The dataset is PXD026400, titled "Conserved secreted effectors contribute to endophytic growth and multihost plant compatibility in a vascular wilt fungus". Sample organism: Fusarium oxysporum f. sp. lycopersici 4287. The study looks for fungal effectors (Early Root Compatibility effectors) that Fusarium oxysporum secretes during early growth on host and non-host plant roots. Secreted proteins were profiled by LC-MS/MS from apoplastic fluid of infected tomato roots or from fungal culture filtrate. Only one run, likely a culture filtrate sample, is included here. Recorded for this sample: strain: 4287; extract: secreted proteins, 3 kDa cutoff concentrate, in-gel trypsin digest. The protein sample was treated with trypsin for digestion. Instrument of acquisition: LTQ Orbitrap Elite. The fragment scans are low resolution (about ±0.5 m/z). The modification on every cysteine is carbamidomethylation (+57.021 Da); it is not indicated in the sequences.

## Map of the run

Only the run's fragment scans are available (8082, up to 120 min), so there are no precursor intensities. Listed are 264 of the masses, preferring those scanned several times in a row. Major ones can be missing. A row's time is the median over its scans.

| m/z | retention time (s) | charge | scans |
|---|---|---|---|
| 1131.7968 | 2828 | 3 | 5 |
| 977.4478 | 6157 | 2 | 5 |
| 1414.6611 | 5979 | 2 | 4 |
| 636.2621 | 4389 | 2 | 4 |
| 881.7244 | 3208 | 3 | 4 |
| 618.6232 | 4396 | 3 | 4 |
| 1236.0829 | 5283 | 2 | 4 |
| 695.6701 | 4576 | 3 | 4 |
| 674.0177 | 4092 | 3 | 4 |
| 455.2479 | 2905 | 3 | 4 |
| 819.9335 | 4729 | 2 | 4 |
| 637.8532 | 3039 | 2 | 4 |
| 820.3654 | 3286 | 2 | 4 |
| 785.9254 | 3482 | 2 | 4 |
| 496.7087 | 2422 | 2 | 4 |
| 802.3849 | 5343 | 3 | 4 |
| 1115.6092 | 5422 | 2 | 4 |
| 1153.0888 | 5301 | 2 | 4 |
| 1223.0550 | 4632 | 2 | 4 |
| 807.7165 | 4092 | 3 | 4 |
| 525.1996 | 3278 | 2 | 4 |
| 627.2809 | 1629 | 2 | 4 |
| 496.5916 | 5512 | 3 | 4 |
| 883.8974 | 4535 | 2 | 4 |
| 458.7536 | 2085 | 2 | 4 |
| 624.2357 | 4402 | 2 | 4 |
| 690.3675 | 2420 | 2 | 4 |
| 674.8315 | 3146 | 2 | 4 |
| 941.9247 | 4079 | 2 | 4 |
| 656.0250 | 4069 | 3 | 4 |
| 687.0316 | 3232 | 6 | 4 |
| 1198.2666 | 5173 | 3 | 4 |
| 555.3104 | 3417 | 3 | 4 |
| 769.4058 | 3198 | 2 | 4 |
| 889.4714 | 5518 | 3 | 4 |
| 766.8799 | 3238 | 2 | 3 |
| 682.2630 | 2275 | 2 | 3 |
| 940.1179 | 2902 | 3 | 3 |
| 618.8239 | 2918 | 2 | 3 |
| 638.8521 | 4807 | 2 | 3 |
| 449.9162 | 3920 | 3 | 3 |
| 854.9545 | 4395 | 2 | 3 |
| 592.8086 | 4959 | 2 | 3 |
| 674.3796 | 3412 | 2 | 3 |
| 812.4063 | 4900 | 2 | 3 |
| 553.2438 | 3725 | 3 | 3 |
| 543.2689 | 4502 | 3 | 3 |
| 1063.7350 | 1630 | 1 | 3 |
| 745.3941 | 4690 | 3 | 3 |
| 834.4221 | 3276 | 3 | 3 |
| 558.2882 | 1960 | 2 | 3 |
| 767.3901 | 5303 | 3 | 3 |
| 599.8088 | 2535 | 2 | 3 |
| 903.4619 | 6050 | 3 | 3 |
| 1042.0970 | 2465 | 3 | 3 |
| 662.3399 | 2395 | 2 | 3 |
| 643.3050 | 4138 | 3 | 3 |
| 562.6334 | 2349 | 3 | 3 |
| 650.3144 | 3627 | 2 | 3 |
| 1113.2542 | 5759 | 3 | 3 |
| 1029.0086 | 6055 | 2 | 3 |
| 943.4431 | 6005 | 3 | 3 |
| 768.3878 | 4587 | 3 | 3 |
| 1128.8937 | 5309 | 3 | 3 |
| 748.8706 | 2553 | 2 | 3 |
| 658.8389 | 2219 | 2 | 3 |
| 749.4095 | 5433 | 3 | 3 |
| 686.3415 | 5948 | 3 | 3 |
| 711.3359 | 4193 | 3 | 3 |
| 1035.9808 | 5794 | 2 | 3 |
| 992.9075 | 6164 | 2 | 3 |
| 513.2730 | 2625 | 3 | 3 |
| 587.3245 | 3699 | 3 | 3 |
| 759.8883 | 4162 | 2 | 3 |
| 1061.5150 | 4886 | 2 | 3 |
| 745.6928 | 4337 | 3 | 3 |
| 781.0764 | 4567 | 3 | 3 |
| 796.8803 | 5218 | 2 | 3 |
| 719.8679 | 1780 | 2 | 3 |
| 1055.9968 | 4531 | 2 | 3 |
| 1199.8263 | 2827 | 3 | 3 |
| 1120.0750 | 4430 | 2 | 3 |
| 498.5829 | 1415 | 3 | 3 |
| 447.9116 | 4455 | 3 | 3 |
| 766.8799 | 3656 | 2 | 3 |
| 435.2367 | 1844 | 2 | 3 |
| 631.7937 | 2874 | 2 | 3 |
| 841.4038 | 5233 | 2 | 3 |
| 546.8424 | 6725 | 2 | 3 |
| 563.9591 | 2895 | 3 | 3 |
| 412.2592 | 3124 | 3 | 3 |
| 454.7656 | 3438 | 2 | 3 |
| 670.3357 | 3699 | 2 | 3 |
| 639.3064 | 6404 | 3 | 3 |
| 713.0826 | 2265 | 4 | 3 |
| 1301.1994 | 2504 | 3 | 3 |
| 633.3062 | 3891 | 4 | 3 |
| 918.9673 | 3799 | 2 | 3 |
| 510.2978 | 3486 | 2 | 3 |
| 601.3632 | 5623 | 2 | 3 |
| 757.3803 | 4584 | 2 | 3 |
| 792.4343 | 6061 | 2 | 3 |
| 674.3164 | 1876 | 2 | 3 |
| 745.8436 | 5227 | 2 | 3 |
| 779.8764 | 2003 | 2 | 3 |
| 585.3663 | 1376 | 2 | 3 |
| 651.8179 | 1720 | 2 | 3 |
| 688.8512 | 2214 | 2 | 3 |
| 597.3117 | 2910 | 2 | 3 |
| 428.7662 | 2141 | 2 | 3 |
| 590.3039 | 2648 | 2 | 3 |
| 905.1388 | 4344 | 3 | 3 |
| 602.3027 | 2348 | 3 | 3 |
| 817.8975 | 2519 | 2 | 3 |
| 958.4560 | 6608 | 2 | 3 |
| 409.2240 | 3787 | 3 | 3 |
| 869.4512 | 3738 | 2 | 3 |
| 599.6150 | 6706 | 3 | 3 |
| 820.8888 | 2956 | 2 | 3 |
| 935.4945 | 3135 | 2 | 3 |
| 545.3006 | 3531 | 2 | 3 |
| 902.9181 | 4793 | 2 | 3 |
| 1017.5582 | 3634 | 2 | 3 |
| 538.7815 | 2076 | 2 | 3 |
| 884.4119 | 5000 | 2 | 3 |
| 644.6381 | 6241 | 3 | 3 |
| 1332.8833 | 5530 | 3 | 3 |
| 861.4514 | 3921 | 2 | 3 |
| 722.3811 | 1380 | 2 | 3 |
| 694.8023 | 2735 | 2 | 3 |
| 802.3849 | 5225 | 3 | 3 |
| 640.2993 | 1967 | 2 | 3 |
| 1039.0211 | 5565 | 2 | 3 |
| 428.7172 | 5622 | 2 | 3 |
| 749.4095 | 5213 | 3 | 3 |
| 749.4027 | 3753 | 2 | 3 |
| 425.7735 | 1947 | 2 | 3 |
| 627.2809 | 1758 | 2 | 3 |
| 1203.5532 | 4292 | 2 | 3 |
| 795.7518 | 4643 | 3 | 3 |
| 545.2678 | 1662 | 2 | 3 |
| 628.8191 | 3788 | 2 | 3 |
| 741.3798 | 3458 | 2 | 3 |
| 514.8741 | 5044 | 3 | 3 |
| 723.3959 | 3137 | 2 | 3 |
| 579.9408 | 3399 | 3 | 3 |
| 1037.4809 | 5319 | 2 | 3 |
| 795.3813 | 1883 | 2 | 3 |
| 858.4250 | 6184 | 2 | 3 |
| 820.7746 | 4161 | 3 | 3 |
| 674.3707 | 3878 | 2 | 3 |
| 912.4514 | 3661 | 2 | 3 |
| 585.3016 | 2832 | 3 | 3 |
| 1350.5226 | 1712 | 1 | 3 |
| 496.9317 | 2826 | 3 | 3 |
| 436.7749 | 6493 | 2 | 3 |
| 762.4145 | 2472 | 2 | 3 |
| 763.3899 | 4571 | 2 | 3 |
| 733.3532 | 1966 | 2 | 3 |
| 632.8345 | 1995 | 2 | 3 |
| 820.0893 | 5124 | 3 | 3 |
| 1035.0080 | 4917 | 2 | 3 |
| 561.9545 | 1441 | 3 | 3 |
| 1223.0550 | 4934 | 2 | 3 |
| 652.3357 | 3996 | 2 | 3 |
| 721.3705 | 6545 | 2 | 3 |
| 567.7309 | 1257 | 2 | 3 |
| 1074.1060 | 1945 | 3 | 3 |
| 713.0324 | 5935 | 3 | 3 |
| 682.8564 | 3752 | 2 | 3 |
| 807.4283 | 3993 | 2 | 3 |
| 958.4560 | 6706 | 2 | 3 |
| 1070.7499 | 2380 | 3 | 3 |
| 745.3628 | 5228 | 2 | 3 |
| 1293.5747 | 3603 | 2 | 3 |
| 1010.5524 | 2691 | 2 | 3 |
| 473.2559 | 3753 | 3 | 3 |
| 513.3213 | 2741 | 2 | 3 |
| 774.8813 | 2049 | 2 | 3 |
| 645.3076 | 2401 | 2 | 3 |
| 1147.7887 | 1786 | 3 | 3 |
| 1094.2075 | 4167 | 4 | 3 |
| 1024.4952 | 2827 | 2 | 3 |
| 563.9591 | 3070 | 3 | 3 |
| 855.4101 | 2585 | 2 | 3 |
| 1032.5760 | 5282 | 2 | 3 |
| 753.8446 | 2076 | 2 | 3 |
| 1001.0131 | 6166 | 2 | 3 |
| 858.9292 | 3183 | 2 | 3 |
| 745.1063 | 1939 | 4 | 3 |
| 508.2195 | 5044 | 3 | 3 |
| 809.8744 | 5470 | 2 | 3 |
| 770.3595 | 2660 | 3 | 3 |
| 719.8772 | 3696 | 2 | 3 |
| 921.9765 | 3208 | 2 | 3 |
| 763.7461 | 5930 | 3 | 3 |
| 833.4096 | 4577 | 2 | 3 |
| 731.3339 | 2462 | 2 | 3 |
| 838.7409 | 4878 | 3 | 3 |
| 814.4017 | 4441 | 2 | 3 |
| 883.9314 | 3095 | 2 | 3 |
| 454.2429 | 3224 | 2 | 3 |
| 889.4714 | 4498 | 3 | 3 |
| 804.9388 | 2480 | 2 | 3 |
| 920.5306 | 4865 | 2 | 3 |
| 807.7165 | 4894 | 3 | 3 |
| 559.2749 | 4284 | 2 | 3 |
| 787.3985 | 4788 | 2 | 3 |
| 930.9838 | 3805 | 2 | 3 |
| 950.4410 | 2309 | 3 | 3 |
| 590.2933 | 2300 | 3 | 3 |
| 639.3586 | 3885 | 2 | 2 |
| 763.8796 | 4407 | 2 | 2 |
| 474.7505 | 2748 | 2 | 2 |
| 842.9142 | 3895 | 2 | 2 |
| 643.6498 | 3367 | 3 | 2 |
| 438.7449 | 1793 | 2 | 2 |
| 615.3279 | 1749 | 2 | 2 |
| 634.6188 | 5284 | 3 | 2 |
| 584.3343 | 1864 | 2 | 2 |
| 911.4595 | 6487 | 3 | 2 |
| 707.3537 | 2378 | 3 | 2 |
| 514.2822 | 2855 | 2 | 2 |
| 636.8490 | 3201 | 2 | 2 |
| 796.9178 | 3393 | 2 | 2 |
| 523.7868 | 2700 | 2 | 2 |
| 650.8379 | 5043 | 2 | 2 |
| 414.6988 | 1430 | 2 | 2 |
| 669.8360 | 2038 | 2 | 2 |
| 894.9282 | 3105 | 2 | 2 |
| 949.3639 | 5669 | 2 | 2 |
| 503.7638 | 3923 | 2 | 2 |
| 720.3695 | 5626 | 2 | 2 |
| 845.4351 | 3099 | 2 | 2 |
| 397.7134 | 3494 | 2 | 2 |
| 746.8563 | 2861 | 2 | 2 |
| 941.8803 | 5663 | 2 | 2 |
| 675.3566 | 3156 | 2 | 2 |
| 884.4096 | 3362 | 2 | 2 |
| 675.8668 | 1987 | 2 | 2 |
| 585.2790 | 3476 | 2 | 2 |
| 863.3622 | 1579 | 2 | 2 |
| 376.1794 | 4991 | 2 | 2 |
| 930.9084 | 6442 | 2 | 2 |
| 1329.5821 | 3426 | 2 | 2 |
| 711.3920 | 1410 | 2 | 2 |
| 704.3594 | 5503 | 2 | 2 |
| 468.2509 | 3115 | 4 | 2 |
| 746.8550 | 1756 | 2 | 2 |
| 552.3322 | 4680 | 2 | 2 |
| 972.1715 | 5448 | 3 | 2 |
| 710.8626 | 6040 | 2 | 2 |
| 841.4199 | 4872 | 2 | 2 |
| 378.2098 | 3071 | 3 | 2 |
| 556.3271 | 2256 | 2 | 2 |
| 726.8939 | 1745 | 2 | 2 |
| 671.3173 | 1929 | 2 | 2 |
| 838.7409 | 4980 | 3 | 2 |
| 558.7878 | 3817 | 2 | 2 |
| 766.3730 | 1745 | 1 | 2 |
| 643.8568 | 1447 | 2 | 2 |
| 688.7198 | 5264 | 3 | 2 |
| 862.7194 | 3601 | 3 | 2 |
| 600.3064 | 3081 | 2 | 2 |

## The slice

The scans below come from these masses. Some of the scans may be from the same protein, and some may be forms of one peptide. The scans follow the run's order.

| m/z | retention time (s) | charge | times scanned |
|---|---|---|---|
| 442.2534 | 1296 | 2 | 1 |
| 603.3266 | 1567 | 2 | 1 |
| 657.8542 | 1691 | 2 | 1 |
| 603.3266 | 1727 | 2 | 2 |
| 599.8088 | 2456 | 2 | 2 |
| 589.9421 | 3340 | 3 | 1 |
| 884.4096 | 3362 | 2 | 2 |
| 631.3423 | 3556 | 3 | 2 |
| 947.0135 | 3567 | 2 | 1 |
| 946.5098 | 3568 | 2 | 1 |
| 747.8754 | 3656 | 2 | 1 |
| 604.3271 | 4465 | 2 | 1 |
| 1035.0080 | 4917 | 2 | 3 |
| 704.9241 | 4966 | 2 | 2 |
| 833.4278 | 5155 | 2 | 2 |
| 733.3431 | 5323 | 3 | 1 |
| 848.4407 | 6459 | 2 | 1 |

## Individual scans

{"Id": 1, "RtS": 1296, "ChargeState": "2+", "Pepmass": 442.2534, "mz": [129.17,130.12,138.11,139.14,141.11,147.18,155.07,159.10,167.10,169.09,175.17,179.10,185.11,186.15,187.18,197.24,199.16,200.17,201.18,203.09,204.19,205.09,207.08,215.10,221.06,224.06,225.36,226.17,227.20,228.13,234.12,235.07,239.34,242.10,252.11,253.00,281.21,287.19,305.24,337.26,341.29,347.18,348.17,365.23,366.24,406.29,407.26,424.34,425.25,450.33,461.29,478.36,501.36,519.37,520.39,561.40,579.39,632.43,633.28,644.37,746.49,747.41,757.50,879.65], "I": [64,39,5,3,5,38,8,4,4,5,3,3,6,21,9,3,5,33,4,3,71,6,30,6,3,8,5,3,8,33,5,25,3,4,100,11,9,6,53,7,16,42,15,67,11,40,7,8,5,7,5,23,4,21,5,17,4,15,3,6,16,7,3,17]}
What each peak is: 147.18 y1 | 204.19 y2 | 305.24 y3 | 406.29 y4 | 519.37 y5 | 632.43 y6 | 746.49 y7 | 252.11 b2 | 365.23 b3 | 478.36 b4 | 579.39 b5 | 129.17 y1-H2O | 186.15 y2-H2O | 287.19 y3-H2O | 501.36 y5-H2O | 234.12 b2-H2O | 235.07 b2-NH3 | 347.18 b3-H2O | 461.29 b4-NH3 | 561.40 b5-H2O | 337.26 a3 | 450.33 a4 | 366.24 b3 isotope | 407.26 y4 isotope | 520.39 y5 isotope | 633.28 y6 isotope | 747.41 y7 isotope
Possible sequences: {"HNILTTGK": "99%"}

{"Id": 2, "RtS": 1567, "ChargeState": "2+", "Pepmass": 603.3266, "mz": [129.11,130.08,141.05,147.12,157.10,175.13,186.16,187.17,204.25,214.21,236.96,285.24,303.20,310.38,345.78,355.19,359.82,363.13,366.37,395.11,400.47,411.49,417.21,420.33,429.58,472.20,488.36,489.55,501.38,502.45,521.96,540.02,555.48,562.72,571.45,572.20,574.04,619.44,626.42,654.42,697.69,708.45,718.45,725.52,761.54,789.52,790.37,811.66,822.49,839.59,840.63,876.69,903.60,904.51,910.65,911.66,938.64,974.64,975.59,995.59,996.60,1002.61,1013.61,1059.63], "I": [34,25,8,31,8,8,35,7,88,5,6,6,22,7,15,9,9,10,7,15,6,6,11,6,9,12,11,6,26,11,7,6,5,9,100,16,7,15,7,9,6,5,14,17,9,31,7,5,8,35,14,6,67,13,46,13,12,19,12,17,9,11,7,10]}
What each peak is: 147.12 y1 | 204.25 y2 | 303.20 y3 | 417.21 y4 | 488.36 y5 | 472.20 b4 | 619.44 b5 | 718.45 b6 | 789.52 b7 | 903.60 b8 | 1002.61 b9 | 1059.63 b10 | 186.16 y2-H2O | 285.24 y3-H2O | 129.11 a1 | 761.54 a7 | 974.64 a9 | 790.37 b7 isotope | 904.51 b8 isotope
Possible sequences: {"RPAM(ox)FVANVGK": "99%"}

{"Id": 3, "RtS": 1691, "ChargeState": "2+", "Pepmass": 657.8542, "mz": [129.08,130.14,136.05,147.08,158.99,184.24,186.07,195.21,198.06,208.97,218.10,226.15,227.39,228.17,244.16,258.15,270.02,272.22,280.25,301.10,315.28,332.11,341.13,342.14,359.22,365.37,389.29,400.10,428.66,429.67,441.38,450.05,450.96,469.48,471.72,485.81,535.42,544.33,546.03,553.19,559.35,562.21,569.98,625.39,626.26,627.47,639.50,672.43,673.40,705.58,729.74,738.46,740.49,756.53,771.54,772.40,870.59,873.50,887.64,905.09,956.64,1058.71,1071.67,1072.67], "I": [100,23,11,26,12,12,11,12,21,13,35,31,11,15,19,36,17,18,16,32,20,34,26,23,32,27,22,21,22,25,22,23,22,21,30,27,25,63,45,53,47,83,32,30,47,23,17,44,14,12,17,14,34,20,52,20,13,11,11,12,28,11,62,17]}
What each peak is: 147.08 y1 | 218.10 y2 | 332.11 y3 | 559.35 y5 | 672.43 y6 | 771.54 y7 | 956.64 y9 | 1071.67 y10 | 244.16 b2 | 359.22 b3 | 544.33 b5 | 756.53 b7 | 870.59 b8 | 129.08 y1-H2O | 226.15 b2-H2O | 341.13 b3-H2O | 625.39 b6-H2O | 738.46 b7-H2O | 673.40 y6 isotope | 772.40 y7 isotope | 1072.67 y10 isotope
Possible sequences: {"DKDGQVININAK": "99%"}

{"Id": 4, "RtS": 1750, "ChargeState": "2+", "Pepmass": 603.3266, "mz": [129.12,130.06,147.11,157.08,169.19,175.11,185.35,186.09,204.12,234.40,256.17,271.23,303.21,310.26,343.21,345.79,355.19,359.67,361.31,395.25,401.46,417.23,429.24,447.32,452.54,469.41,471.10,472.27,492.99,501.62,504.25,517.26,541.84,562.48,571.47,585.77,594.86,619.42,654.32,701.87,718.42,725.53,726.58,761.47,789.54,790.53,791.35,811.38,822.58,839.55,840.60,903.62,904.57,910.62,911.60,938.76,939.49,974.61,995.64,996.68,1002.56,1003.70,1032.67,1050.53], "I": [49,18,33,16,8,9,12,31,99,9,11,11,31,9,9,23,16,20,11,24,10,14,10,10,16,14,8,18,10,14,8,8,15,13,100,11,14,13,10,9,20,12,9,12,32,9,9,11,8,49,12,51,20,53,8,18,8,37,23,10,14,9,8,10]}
The same precursor as scan 2, but 3 min later. Shared peaks include that scan's b6, b7, b8, b9, y1, y2, y3 and y4.
What each peak is: 147.11 y1 | 204.12 y2 | 303.21 y3 | 417.23 y4 | 472.27 b4 | 619.42 b5 | 718.42 b6 | 789.54 b7 | 903.62 b8 | 1002.56 b9 | 186.09 y2-H2O | 1032.67 y10-NH3 | 129.12 a1 | 761.47 a7 | 790.53 b7 isotope | 904.57 b8 isotope | 1003.70 b9 isotope
Possible sequences: {"RPAM(ox)FVANVGK": "99%"}

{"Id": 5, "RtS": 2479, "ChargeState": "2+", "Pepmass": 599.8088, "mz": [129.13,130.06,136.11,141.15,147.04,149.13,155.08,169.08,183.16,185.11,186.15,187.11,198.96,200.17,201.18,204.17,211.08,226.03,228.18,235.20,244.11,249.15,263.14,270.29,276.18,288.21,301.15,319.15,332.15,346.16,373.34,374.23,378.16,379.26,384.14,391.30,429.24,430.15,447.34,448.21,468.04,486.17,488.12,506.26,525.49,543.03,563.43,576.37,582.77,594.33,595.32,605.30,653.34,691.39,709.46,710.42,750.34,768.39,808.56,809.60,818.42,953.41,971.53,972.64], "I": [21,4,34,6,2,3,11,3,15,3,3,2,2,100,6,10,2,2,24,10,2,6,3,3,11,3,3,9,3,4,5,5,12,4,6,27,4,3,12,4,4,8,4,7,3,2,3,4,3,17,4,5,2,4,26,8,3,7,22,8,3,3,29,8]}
What each peak is: 147.04 y1 | 204.17 y2 | 319.15 y3 | 447.34 y4 | 594.33 y5 | 709.46 y6 | 808.56 y7 | 971.53 y8 | 486.17 y8 2+ | 228.18 b2 | 391.30 b3 | 605.30 b5 | 129.13 y1-H2O | 301.15 y3-H2O | 429.24 y4-H2O | 576.37 y5-H2O | 691.39 y6-H2O | 211.08 b2-NH3 | 373.34 b3-H2O | 200.17 a2 | 136.11 Imm-Y | 448.21 y4 isotope | 595.32 y5 isotope | 710.42 y6 isotope | 809.60 y7 isotope | 972.64 y8 isotope
Possible sequences: {"NLYVDFKDGK": "99%"}

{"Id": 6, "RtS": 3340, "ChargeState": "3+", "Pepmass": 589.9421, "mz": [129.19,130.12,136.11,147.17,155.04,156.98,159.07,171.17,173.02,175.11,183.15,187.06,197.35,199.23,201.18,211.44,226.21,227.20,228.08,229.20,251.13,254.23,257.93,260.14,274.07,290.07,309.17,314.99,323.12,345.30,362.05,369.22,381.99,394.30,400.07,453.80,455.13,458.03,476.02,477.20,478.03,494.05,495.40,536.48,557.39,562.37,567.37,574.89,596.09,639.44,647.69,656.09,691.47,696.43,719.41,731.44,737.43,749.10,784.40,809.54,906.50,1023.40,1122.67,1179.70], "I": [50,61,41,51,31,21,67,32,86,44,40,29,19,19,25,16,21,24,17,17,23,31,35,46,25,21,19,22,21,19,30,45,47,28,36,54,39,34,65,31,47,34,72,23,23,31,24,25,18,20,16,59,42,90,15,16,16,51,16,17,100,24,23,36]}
What each peak is: 147.17 y1 | 260.14 y2 | 345.30 y5 2+ | 1122.67 y8 | 1179.70 y9 | 656.09 y10 2+ | 691.47 y11 2+ | 749.10 y12 2+ | 784.40 y13 2+ | 201.18 b2 | 458.03 b5 | 129.19 y1-H2O | 557.39 y4-NH3 | 173.02 a2 | 136.11 Imm-Y | 159.07 Imm-W
Possible sequences: {"EAADAMGNYRDQWLK": "99%"}

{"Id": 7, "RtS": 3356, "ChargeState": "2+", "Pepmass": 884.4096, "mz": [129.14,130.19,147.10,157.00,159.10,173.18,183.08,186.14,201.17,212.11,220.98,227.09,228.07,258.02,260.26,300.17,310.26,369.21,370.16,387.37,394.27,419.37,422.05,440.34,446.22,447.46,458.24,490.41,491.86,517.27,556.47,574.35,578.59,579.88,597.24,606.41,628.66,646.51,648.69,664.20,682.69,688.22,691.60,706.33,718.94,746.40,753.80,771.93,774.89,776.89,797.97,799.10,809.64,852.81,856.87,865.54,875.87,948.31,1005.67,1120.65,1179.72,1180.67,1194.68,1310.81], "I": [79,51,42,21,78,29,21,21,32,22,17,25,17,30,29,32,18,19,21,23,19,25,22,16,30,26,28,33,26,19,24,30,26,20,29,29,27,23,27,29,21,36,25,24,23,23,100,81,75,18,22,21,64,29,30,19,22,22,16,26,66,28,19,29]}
The same neutral mass as scan 6, in a different charge state and at about the same time. The peaks in common include that scan's b2, b5, y1, y2, y9 and y11 2+.
What each peak is: 147.10 y1 | 260.26 y2 | 446.22 y3 | 574.35 y4 | 1179.72 y9 | 1310.81 y10 | 691.60 y11 2+ | 201.17 b2 | 458.24 b5 | 1194.68 b11 | 129.14 y1-H2O | 556.47 y4-H2O | 183.08 b2-H2O | 369.21 b4-H2O | 173.18 a2 | 159.10 Imm-W | 1180.67 y9 isotope
Possible sequences: {"EAADAMGNYRDQWLK": "99%"}

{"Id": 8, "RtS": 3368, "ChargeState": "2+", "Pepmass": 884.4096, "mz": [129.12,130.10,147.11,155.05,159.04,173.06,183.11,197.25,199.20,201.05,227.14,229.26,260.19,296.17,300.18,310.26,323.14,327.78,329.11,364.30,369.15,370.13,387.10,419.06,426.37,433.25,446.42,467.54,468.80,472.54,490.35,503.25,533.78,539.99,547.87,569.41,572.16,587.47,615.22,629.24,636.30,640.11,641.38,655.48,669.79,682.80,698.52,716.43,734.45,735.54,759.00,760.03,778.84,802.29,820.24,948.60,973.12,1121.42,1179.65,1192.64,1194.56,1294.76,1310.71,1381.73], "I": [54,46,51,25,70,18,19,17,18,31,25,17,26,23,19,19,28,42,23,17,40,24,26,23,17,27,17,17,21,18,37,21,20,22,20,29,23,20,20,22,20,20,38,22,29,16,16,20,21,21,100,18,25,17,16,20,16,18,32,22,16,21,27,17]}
Same precursor as scan 7 and at about the same time. Shared peaks include scan 7's b2, b11, y1, y2, y3, y9 and y10.
What each peak is: 147.11 y1 | 260.19 y2 | 446.42 y3 | 1179.65 y9 | 1310.71 y10 | 1381.73 y11 | 201.05 b2 | 387.10 b4 | 1194.56 b11 | 129.12 y1-H2O | 183.11 b2-H2O | 369.15 b4-H2O | 173.06 a2 | 159.04 Imm-W
Possible sequences: {"EAADAMGNYRDQWLK": "99%"}

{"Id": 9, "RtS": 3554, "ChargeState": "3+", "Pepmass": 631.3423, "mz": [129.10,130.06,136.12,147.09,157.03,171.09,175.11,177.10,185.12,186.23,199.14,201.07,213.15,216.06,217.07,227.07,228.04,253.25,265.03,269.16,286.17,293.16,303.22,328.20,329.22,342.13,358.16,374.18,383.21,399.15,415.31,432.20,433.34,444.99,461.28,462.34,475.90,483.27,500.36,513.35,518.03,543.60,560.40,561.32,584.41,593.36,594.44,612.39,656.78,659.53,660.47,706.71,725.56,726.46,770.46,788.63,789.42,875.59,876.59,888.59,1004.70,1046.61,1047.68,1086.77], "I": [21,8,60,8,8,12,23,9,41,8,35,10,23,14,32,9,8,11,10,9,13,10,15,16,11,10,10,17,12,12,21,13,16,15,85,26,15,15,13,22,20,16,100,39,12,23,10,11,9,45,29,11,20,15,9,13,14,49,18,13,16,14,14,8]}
What each peak is: 175.11 y1 | 303.22 y2 | 374.18 y3 | 461.28 y4 | 560.40 y5 | 659.53 y6 | 788.63 y7 | 875.59 y8 | 1004.70 y9 | 213.15 b2 | 513.35 b5 | 612.39 b6 | 725.56 b7 | 888.59 b8 | 444.99 b8 2+ | 286.17 y2-NH3 | 770.46 y7-H2O | 1086.77 b10-H2O | 185.12 a2 | 584.41 y10 2+ or a6 | 136.12 Imm-Y | 462.34 y4 isotope | 561.32 y5 isotope | 876.59 y8 isotope
Possible sequences: {"VLGKDVLYESEVVSAQR": "99%"}

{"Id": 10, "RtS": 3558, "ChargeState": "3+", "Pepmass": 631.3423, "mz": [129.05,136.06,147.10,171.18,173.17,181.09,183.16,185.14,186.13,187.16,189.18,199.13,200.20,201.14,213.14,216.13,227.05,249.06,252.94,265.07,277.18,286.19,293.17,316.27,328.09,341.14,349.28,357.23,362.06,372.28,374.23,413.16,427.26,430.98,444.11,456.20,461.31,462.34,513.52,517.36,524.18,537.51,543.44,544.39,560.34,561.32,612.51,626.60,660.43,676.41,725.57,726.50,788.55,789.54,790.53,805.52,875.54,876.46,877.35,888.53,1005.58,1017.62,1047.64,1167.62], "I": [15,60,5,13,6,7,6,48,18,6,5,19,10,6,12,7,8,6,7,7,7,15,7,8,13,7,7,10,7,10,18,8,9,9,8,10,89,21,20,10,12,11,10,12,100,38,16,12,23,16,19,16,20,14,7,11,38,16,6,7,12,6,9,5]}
Same precursor as scan 9 and at about the same time. The peaks in common include scan 9's b5, b6, b7, y3, y4, y5, y7 and y8.
What each peak is: 374.23 y3 | 461.31 y4 | 560.34 y5 | 788.55 y7 | 875.54 y8 | 1167.62 y10 | 213.14 b2 | 513.52 b5 | 612.51 b6 | 725.57 b7 | 1017.62 b9 | 286.19 y2-NH3 | 357.23 y3-NH3 | 185.14 a2 | 136.06 Imm-Y | 462.34 y4 isotope | 561.32 y5 isotope | 876.46 y8 isotope
Possible sequences: {"VLGKDVLYESEVVSAQR": "99%"}

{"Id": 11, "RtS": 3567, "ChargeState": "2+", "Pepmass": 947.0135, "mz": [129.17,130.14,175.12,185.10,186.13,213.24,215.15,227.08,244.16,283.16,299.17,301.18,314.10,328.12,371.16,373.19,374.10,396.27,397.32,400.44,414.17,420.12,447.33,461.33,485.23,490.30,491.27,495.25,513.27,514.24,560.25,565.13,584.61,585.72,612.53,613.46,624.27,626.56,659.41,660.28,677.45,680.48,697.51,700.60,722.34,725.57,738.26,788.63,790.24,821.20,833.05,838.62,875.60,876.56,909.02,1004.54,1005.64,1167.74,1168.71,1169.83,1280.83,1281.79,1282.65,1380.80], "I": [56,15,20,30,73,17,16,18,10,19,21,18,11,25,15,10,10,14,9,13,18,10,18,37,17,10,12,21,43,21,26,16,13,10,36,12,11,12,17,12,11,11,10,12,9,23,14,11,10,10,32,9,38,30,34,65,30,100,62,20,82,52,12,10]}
What each peak is: 175.12 y1 | 461.33 y4 | 560.25 y5 | 659.41 y6 | 788.63 y7 | 875.60 y8 | 1004.54 y9 | 1167.74 y10 | 1280.83 y11 | 213.24 b2 | 513.27 b5 | 612.53 b6 | 725.57 b7 | 495.25 b5-H2O | 185.10 a2 | 697.51 a7 | 584.61 y10 2+ or a6 | 613.46 b6 isotope | 1005.64 y9 isotope | 1168.71 y10 isotope | 1281.79 y11 isotope
Possible sequences: {"VLGKDVLYESEVVSAQR with an M+1 precursor": "99%"}

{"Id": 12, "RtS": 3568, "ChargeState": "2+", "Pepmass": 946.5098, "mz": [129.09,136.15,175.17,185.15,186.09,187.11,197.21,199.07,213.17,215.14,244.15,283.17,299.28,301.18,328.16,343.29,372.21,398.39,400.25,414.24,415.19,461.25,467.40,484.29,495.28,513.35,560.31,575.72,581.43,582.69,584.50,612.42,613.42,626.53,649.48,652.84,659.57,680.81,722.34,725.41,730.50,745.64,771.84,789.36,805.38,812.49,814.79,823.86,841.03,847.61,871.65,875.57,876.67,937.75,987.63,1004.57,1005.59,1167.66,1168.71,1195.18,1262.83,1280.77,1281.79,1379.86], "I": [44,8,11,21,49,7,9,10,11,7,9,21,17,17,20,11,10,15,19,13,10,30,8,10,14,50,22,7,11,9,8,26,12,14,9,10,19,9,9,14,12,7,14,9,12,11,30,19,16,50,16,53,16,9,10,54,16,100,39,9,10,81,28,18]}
The same neutral mass as scan 9, in a different charge state and at about the same time. The peaks in common include that scan's b6, b7, y1, y4, y5, y6, y8 and y9.
What each peak is: 175.17 y1 | 461.25 y4 | 560.31 y5 | 659.57 y6 | 875.57 y8 | 1004.57 y9 | 1167.66 y10 | 1280.77 y11 | 1379.86 y12 | 213.17 b2 | 398.39 b4 | 513.35 b5 | 612.42 b6 | 725.41 b7 | 495.28 b5-H2O | 871.65 b8-NH3 | 185.15 a2 | 937.75 precursor-H2O 2+ | 136.15 Imm-Y | 613.42 b6 isotope | 876.67 y8 isotope | 1005.59 y9 isotope | 1168.71 y10 isotope | 1281.79 y11 isotope
Possible sequences: {"VLGKDVLYESEVVSAQR": "99%"}

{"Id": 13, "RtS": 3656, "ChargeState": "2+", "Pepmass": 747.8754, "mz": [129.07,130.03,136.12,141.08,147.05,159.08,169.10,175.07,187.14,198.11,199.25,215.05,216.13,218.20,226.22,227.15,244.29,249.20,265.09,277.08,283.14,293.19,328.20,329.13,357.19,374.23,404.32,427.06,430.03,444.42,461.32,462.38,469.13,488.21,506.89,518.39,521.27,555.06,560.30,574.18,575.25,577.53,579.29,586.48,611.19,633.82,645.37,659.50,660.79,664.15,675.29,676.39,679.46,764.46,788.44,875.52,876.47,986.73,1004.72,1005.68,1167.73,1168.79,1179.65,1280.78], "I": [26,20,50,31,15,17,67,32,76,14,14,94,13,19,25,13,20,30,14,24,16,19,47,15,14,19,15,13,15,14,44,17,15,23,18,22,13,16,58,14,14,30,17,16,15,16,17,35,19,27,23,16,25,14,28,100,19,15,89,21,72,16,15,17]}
Against scan 12, the neutral mass is about 397.27 Da lighter. Shared peaks include scan 12's y1, y4, y5, y6, y8, y9, y10 and y11. Moved by the same mass: that scan's b6 to 215.05 (b2 here), b7 to 328.20 (b3 here).
What each peak is: 175.07 y1 | 374.23 y3 | 461.32 y4 | 560.30 y5 | 659.50 y6 | 788.44 y7 | 875.52 y8 | 1004.72 y9 | 1167.73 y10 | 1280.78 y11 | 215.05 b2 | 328.20 b3 | 357.19 y3-NH3 | 187.14 a2 | 136.12 Imm-Y | 462.38 y4 isotope | 876.47 y8 isotope | 1005.68 y9 isotope | 1168.79 y10 isotope
Possible sequences: {"DVLYESEVVSAQR": "99%"}

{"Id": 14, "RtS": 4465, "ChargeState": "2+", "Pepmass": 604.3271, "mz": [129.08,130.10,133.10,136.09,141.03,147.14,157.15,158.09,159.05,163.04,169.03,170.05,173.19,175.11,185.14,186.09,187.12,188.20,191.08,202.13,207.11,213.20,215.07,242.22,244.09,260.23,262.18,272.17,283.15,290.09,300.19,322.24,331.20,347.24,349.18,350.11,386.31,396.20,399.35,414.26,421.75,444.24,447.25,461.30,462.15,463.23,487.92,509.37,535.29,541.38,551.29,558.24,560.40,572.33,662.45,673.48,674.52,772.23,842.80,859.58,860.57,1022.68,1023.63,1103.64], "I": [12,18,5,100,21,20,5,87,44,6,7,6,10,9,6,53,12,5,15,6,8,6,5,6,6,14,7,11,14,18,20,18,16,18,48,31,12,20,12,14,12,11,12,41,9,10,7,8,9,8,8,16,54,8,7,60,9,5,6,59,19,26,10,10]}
What each peak is: 147.14 y1 | 260.23 y2 | 347.24 y3 | 461.30 y4 | 560.40 y5 | 673.48 y6 | 859.58 y7 | 1022.68 y8 | 186.09 b2 | 349.18 b3 | 535.29 b4 | 129.08 y1-H2O | 130.10 y1-NH3 | 242.22 y2-H2O | 444.24 y4-NH3 | 169.03 b2-NH3 | 331.20 b3-H2O | 158.09 a2 | 136.09 Imm-Y | 462.15 y4 isotope | 674.52 y6 isotope | 860.57 y7 isotope | 1023.63 y8 isotope
Possible sequences: {"NAYWLVNSIK": "99%"}

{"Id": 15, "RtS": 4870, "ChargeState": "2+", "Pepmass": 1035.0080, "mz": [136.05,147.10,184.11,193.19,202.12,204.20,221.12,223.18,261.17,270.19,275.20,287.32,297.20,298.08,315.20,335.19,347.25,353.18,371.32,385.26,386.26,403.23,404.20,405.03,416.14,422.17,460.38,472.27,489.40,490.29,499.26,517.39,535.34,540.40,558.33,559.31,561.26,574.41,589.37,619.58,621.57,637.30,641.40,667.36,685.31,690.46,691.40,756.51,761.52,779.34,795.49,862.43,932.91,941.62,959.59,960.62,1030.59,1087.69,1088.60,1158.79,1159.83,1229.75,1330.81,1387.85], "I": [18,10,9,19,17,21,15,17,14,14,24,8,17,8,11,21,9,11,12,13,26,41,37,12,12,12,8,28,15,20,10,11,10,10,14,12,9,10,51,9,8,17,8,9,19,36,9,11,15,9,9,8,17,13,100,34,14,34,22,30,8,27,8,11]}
What each peak is: 147.10 y1 | 204.20 y2 | 275.20 y3 | 403.23 y4 | 589.37 y5 | 690.46 y6 | 761.52 y7 | 862.43 y8 | 959.59 y9 | 1030.59 y10 | 1087.69 y11 | 1158.79 y12 | 1229.75 y13 | 1330.81 y14 | 1387.85 y15 | 221.12 b2 | 335.19 b3 | 422.17 b4 | 535.34 b5 | 385.26 y4-H2O | 386.26 y4-NH3 | 517.39 b5-H2O | 193.19 a2 | 136.05 Imm-Y | 691.40 y6 isotope | 960.62 y9 isotope | 1088.60 y11 isotope | 1159.83 y12 isotope
Possible sequences: {"GYNSLFGTAAGAPTATWQAGK": "99%"}

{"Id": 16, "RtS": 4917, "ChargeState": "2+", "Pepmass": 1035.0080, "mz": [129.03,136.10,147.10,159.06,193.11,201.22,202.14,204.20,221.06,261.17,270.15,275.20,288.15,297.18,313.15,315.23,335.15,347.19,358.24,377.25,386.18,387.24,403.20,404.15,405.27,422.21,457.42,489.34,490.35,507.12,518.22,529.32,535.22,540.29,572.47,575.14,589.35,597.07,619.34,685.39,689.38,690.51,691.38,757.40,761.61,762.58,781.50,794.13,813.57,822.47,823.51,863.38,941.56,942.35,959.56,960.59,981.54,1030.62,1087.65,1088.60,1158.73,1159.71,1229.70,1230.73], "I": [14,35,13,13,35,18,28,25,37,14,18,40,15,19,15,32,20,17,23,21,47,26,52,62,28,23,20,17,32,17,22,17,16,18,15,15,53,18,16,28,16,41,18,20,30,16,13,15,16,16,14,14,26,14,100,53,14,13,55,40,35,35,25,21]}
The same precursor as scan 15. The peaks in common include scan 15's y5, y6, y7, y9, y10, y11, y12 and y13.
What each peak is: 147.10 y1 | 204.20 y2 | 275.20 y3 | 403.20 y4 | 589.35 y5 | 690.51 y6 | 761.61 y7 | 959.56 y9 | 1030.62 y10 | 1087.65 y11 | 1158.73 y12 | 1229.70 y13 | 221.06 b2 | 335.15 b3 | 422.21 b4 | 535.22 b5 | 941.56 y9-H2O | 404.15 b4-H2O | 518.22 b5-NH3 | 822.47 b8-H2O | 193.11 a2 | 136.10 Imm-Y | 159.06 Imm-W | 691.38 y6 isotope | 762.58 y7 isotope | 960.59 y9 isotope | 1088.60 y11 isotope | 1230.73 y13 isotope
Possible sequences: {"GYNSLFGTAAGAPTATWQAGK": "99%"}

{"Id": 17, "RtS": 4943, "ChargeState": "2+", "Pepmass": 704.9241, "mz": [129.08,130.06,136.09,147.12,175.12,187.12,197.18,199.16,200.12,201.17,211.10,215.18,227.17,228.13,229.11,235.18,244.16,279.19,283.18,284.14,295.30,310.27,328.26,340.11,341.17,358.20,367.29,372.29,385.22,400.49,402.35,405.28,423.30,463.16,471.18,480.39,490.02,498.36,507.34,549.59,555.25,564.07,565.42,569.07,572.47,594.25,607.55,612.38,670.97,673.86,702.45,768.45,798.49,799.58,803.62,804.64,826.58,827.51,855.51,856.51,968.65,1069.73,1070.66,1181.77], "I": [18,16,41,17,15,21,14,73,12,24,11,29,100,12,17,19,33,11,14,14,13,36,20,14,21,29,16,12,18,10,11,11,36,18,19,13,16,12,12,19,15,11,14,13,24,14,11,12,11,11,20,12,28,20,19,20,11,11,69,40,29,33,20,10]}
What each peak is: 147.12 y1 | 244.16 y2 | 358.20 y3 | 471.18 y4 | 572.47 y5 | 798.49 y7 | 855.51 y8 | 968.65 y9 | 1069.73 y10 | 227.17 b2 | 129.08 y1-H2O | 341.17 y3-NH3 | 423.30 b4-H2O | 199.16 a2 | 340.11 b3 or y3-H2O | 856.51 y8 isotope | 1070.66 y10 isotope
Possible sequences: {"LLITIGPETINPK": "99%"}

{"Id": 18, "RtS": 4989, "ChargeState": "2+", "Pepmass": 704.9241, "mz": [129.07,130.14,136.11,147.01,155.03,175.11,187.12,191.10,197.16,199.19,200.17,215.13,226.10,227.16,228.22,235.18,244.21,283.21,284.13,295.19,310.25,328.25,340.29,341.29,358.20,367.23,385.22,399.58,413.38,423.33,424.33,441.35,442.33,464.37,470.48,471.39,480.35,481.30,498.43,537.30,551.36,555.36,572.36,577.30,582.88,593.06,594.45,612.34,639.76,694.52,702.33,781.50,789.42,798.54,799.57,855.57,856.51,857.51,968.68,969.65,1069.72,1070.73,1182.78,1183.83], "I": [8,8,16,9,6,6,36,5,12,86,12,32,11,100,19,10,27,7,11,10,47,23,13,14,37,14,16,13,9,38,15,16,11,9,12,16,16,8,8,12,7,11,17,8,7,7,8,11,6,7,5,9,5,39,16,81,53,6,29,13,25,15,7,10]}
The same precursor as scan 17. Shared peaks include scan 17's y2, y3, y4, y5, y7, y8, y9 and y10.
What each peak is: 244.21 y2 | 358.20 y3 | 471.39 y4 | 572.36 y5 | 798.54 y7 | 855.57 y8 | 968.68 y9 | 1069.72 y10 | 1182.78 y11 | 227.16 b2 | 340.29 b3 | 441.35 b4 | 129.07 y1-H2O | 130.14 y1-NH3 | 341.29 y3-NH3 | 555.36 y5-NH3 | 781.50 y7-NH3 | 582.88 y11-H2O 2+ | 423.33 b4-H2O | 199.19 a2 | 413.38 a4 | 424.33 b4-H2O isotope | 799.57 y7 isotope | 856.51 y8 isotope | 969.65 y9 isotope | 1070.73 y10 isotope
Possible sequences: {"LLITIGPETINPK": "99%"}

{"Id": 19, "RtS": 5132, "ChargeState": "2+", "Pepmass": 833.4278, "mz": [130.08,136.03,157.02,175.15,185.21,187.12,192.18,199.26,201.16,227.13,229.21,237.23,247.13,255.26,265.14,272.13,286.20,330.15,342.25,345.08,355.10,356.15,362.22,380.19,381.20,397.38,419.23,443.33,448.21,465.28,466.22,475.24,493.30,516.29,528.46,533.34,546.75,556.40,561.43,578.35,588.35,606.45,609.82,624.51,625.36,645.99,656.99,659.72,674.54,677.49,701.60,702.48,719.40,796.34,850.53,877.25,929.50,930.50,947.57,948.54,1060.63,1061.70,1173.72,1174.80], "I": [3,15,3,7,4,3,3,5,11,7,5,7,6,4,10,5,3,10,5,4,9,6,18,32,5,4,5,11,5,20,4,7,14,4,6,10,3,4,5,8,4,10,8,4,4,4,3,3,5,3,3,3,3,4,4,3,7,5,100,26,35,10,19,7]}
What each peak is: 175.15 y1 | 272.13 y2 | 419.23 y3 | 533.34 y4 | 850.53 y7 | 947.57 y8 | 1060.63 y9 | 1173.72 y10 | 265.14 b2 | 380.19 b3 | 493.30 b4 | 606.45 b5 | 719.40 b6 | 255.26 y2-NH3 | 516.29 y4-NH3 | 929.50 y8-H2O | 247.13 b2-H2O | 362.22 b3-H2O | 475.24 b4-H2O | 588.35 b5-H2O | 237.23 a2 | 465.28 a4 | 578.35 a5 | 381.20 b3 isotope | 948.54 y8 isotope | 1061.70 y9 isotope | 1174.80 y10 isotope
Possible sequences: {"YTDILLPTSENFPR": "99%"}

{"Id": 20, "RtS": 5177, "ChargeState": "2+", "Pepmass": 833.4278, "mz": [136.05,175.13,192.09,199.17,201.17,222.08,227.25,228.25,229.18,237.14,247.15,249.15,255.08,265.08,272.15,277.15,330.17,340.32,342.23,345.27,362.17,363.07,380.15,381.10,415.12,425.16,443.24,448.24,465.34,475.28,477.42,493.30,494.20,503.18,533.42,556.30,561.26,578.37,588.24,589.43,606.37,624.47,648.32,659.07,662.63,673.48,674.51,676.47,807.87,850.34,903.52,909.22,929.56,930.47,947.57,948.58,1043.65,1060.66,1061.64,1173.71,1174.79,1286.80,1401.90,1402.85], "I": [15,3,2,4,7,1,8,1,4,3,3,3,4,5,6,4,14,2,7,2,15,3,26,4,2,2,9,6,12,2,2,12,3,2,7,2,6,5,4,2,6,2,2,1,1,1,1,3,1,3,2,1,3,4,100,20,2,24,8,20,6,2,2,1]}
Same precursor as scan 19. Recurring here: scan 19's b5, y1, y2, y4, y7, y8, y9 and y10.
What each peak is: 175.13 y1 | 272.15 y2 | 533.42 y4 | 850.34 y7 | 947.57 y8 | 1060.66 y9 | 1173.71 y10 | 1401.90 y12 | 265.08 b2 | 380.15 b3 | 493.30 b4 | 606.37 b5 | 255.08 y2-NH3 | 929.56 y8-H2O | 930.47 y8-NH3 | 247.15 b2-H2O | 362.17 b3-H2O | 475.28 b4-H2O | 588.24 b5-H2O | 237.14 a2 | 465.34 a4 | 363.07 b3-H2O isotope | 381.10 b3 isotope | 494.20 b4 isotope | 589.43 b5-H2O isotope | 948.58 y8 isotope | 1061.64 y9 isotope | 1174.79 y10 isotope | 1402.85 y12 isotope
Possible sequences: {"YTDILLPTSENFPR": "99%"}

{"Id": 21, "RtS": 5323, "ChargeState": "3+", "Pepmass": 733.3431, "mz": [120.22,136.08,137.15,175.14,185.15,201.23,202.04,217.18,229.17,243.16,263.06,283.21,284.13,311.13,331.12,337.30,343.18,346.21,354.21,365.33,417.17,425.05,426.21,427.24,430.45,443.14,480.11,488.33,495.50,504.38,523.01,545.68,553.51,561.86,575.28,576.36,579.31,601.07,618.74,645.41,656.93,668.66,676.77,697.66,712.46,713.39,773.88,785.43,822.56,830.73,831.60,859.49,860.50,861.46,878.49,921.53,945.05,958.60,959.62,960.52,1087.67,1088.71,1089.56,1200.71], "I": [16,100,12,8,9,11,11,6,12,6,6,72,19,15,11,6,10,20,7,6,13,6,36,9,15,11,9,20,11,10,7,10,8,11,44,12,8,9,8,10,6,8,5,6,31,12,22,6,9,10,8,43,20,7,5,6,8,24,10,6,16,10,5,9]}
What each peak is: 175.14 y1 | 346.21 y3 | 417.17 y4 | 488.33 y5 | 575.28 y6 | 712.46 y7 | 859.49 y8 | 430.45 y8 2+ | 958.60 y9 | 480.11 y9 2+ | 1087.67 y10 | 1200.71 y11 | 601.07 y11 2+ | 830.73 y15 2+ | 311.13 b2 | 426.21 b3 | 283.21 a2 | 120.22 Imm-F | 136.08 Imm-Y | 427.24 b3 isotope | 576.36 y6 isotope | 713.39 y7 isotope | 860.50 y8 isotope | 959.62 y9 isotope | 1088.71 y10 isotope
Possible sequences: {"YFDLNSEELEVFHSAAGNR": "99%"}

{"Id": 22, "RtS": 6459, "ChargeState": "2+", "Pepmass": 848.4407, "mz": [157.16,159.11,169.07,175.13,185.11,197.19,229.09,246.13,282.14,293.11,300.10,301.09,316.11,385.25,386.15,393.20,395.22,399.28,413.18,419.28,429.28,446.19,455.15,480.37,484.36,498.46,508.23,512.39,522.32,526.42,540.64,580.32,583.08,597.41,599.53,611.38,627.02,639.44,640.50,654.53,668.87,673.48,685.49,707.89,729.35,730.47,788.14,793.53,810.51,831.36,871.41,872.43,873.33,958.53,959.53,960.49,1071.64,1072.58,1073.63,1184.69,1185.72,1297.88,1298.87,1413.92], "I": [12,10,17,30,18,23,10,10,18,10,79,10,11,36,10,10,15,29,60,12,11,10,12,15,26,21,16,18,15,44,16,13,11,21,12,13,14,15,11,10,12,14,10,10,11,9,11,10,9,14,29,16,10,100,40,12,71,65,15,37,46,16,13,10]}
What each peak is: 175.13 y1 | 246.13 y2 | 393.20 y3 | 522.32 y4 | 685.49 y5 | 871.41 y6 | 958.53 y7 | 1071.64 y8 | 1184.69 y9 | 1297.88 y10 | 197.19 b2 | 399.28 b4 | 512.39 b5 | 157.16 y1-H2O | 484.36 a5 | 597.41 a6 | 159.11 Imm-W | 872.43 y6 isotope | 959.53 y7 isotope | 1298.87 y10 isotope
Possible sequences: {"VPSDLLLSWYEFAR": "99%"}

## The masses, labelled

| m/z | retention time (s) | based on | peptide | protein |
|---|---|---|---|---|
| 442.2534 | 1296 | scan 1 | HNILTTGK | Uncharacterized protein (A0A0J9VIJ6) |
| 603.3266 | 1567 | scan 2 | RPAM(ox)FVANVGK | Spore coat protein SP96 (A0A0J9WAJ3) |
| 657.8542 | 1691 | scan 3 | DKDGQVININAK | Amine oxidase domain-containing protein (A0A0J9WQI0) |
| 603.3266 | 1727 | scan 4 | RPAM(ox)FVANVGK | Spore coat protein SP96 (A0A0J9WAJ3) |
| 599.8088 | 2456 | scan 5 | NLYVDFKDGK | Amine oxidase domain-containing protein (A0A0J9WQI0) |
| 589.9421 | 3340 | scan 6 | EAADAMGNYRDQWLK | Amine oxidase domain-containing protein (A0A0J9WQI0) |
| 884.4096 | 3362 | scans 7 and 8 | EAADAMGNYRDQWLK | Amine oxidase domain-containing protein (A0A0J9WQI0) |
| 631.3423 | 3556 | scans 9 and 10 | VLGKDVLYESEVVSAQR | Amine oxidase domain-containing protein (A0A0J9WQI0) |
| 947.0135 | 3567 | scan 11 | VLGKDVLYESEVVSAQR with an M+1 precursor | Amine oxidase domain-containing protein (A0A0J9WQI0) |
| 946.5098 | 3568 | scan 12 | VLGKDVLYESEVVSAQR | Amine oxidase domain-containing protein (A0A0J9WQI0) |
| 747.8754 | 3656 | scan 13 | DVLYESEVVSAQR | Amine oxidase domain-containing protein (A0A0J9WQI0) |
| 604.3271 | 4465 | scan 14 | NAYWLVNSIK | endo-1,3(4)-beta-glucanase (A0A0J9UCC2) |
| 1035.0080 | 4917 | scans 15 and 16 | GYNSLFGTAAGAPTATWQAGK | Spore coat protein SP96 (A0A0J9WAJ3) |
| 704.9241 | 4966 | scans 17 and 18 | LLITIGPETINPK | Amine oxidase domain-containing protein (A0A0J9WQI0) |
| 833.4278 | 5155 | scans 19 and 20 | YTDILLPTSENFPR | Amine oxidase domain-containing protein (A0A0J9WQI0) |
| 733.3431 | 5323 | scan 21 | YFDLNSEELEVFHSAAGNR | Amine oxidase domain-containing protein (A0A0J9WQI0) |
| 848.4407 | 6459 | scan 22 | VPSDLLLSWYEFAR | Amine oxidase domain-containing protein (A0A0J9WQI0) |

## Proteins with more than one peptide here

- Scans 2, 4, 15 and 16: 2 peptides of Spore coat protein SP96 (FOXG_16838, A0A0J9WAJ3). These scans cover residues 60-80 and 178-188 of its 353 residues.
- Scans 3, 5, 6, 7, 8, 9, 10, 11, 12, 13, 17, 18, 19, 20, 21 and 22: 9 peptides of Amine oxidase domain-containing protein (FOXG_10940, A0A0J9WQI0). These scans cover residues 105-114, 125-153, 157-170, 225-241, 252-263 and 265-296 of its 455 residues.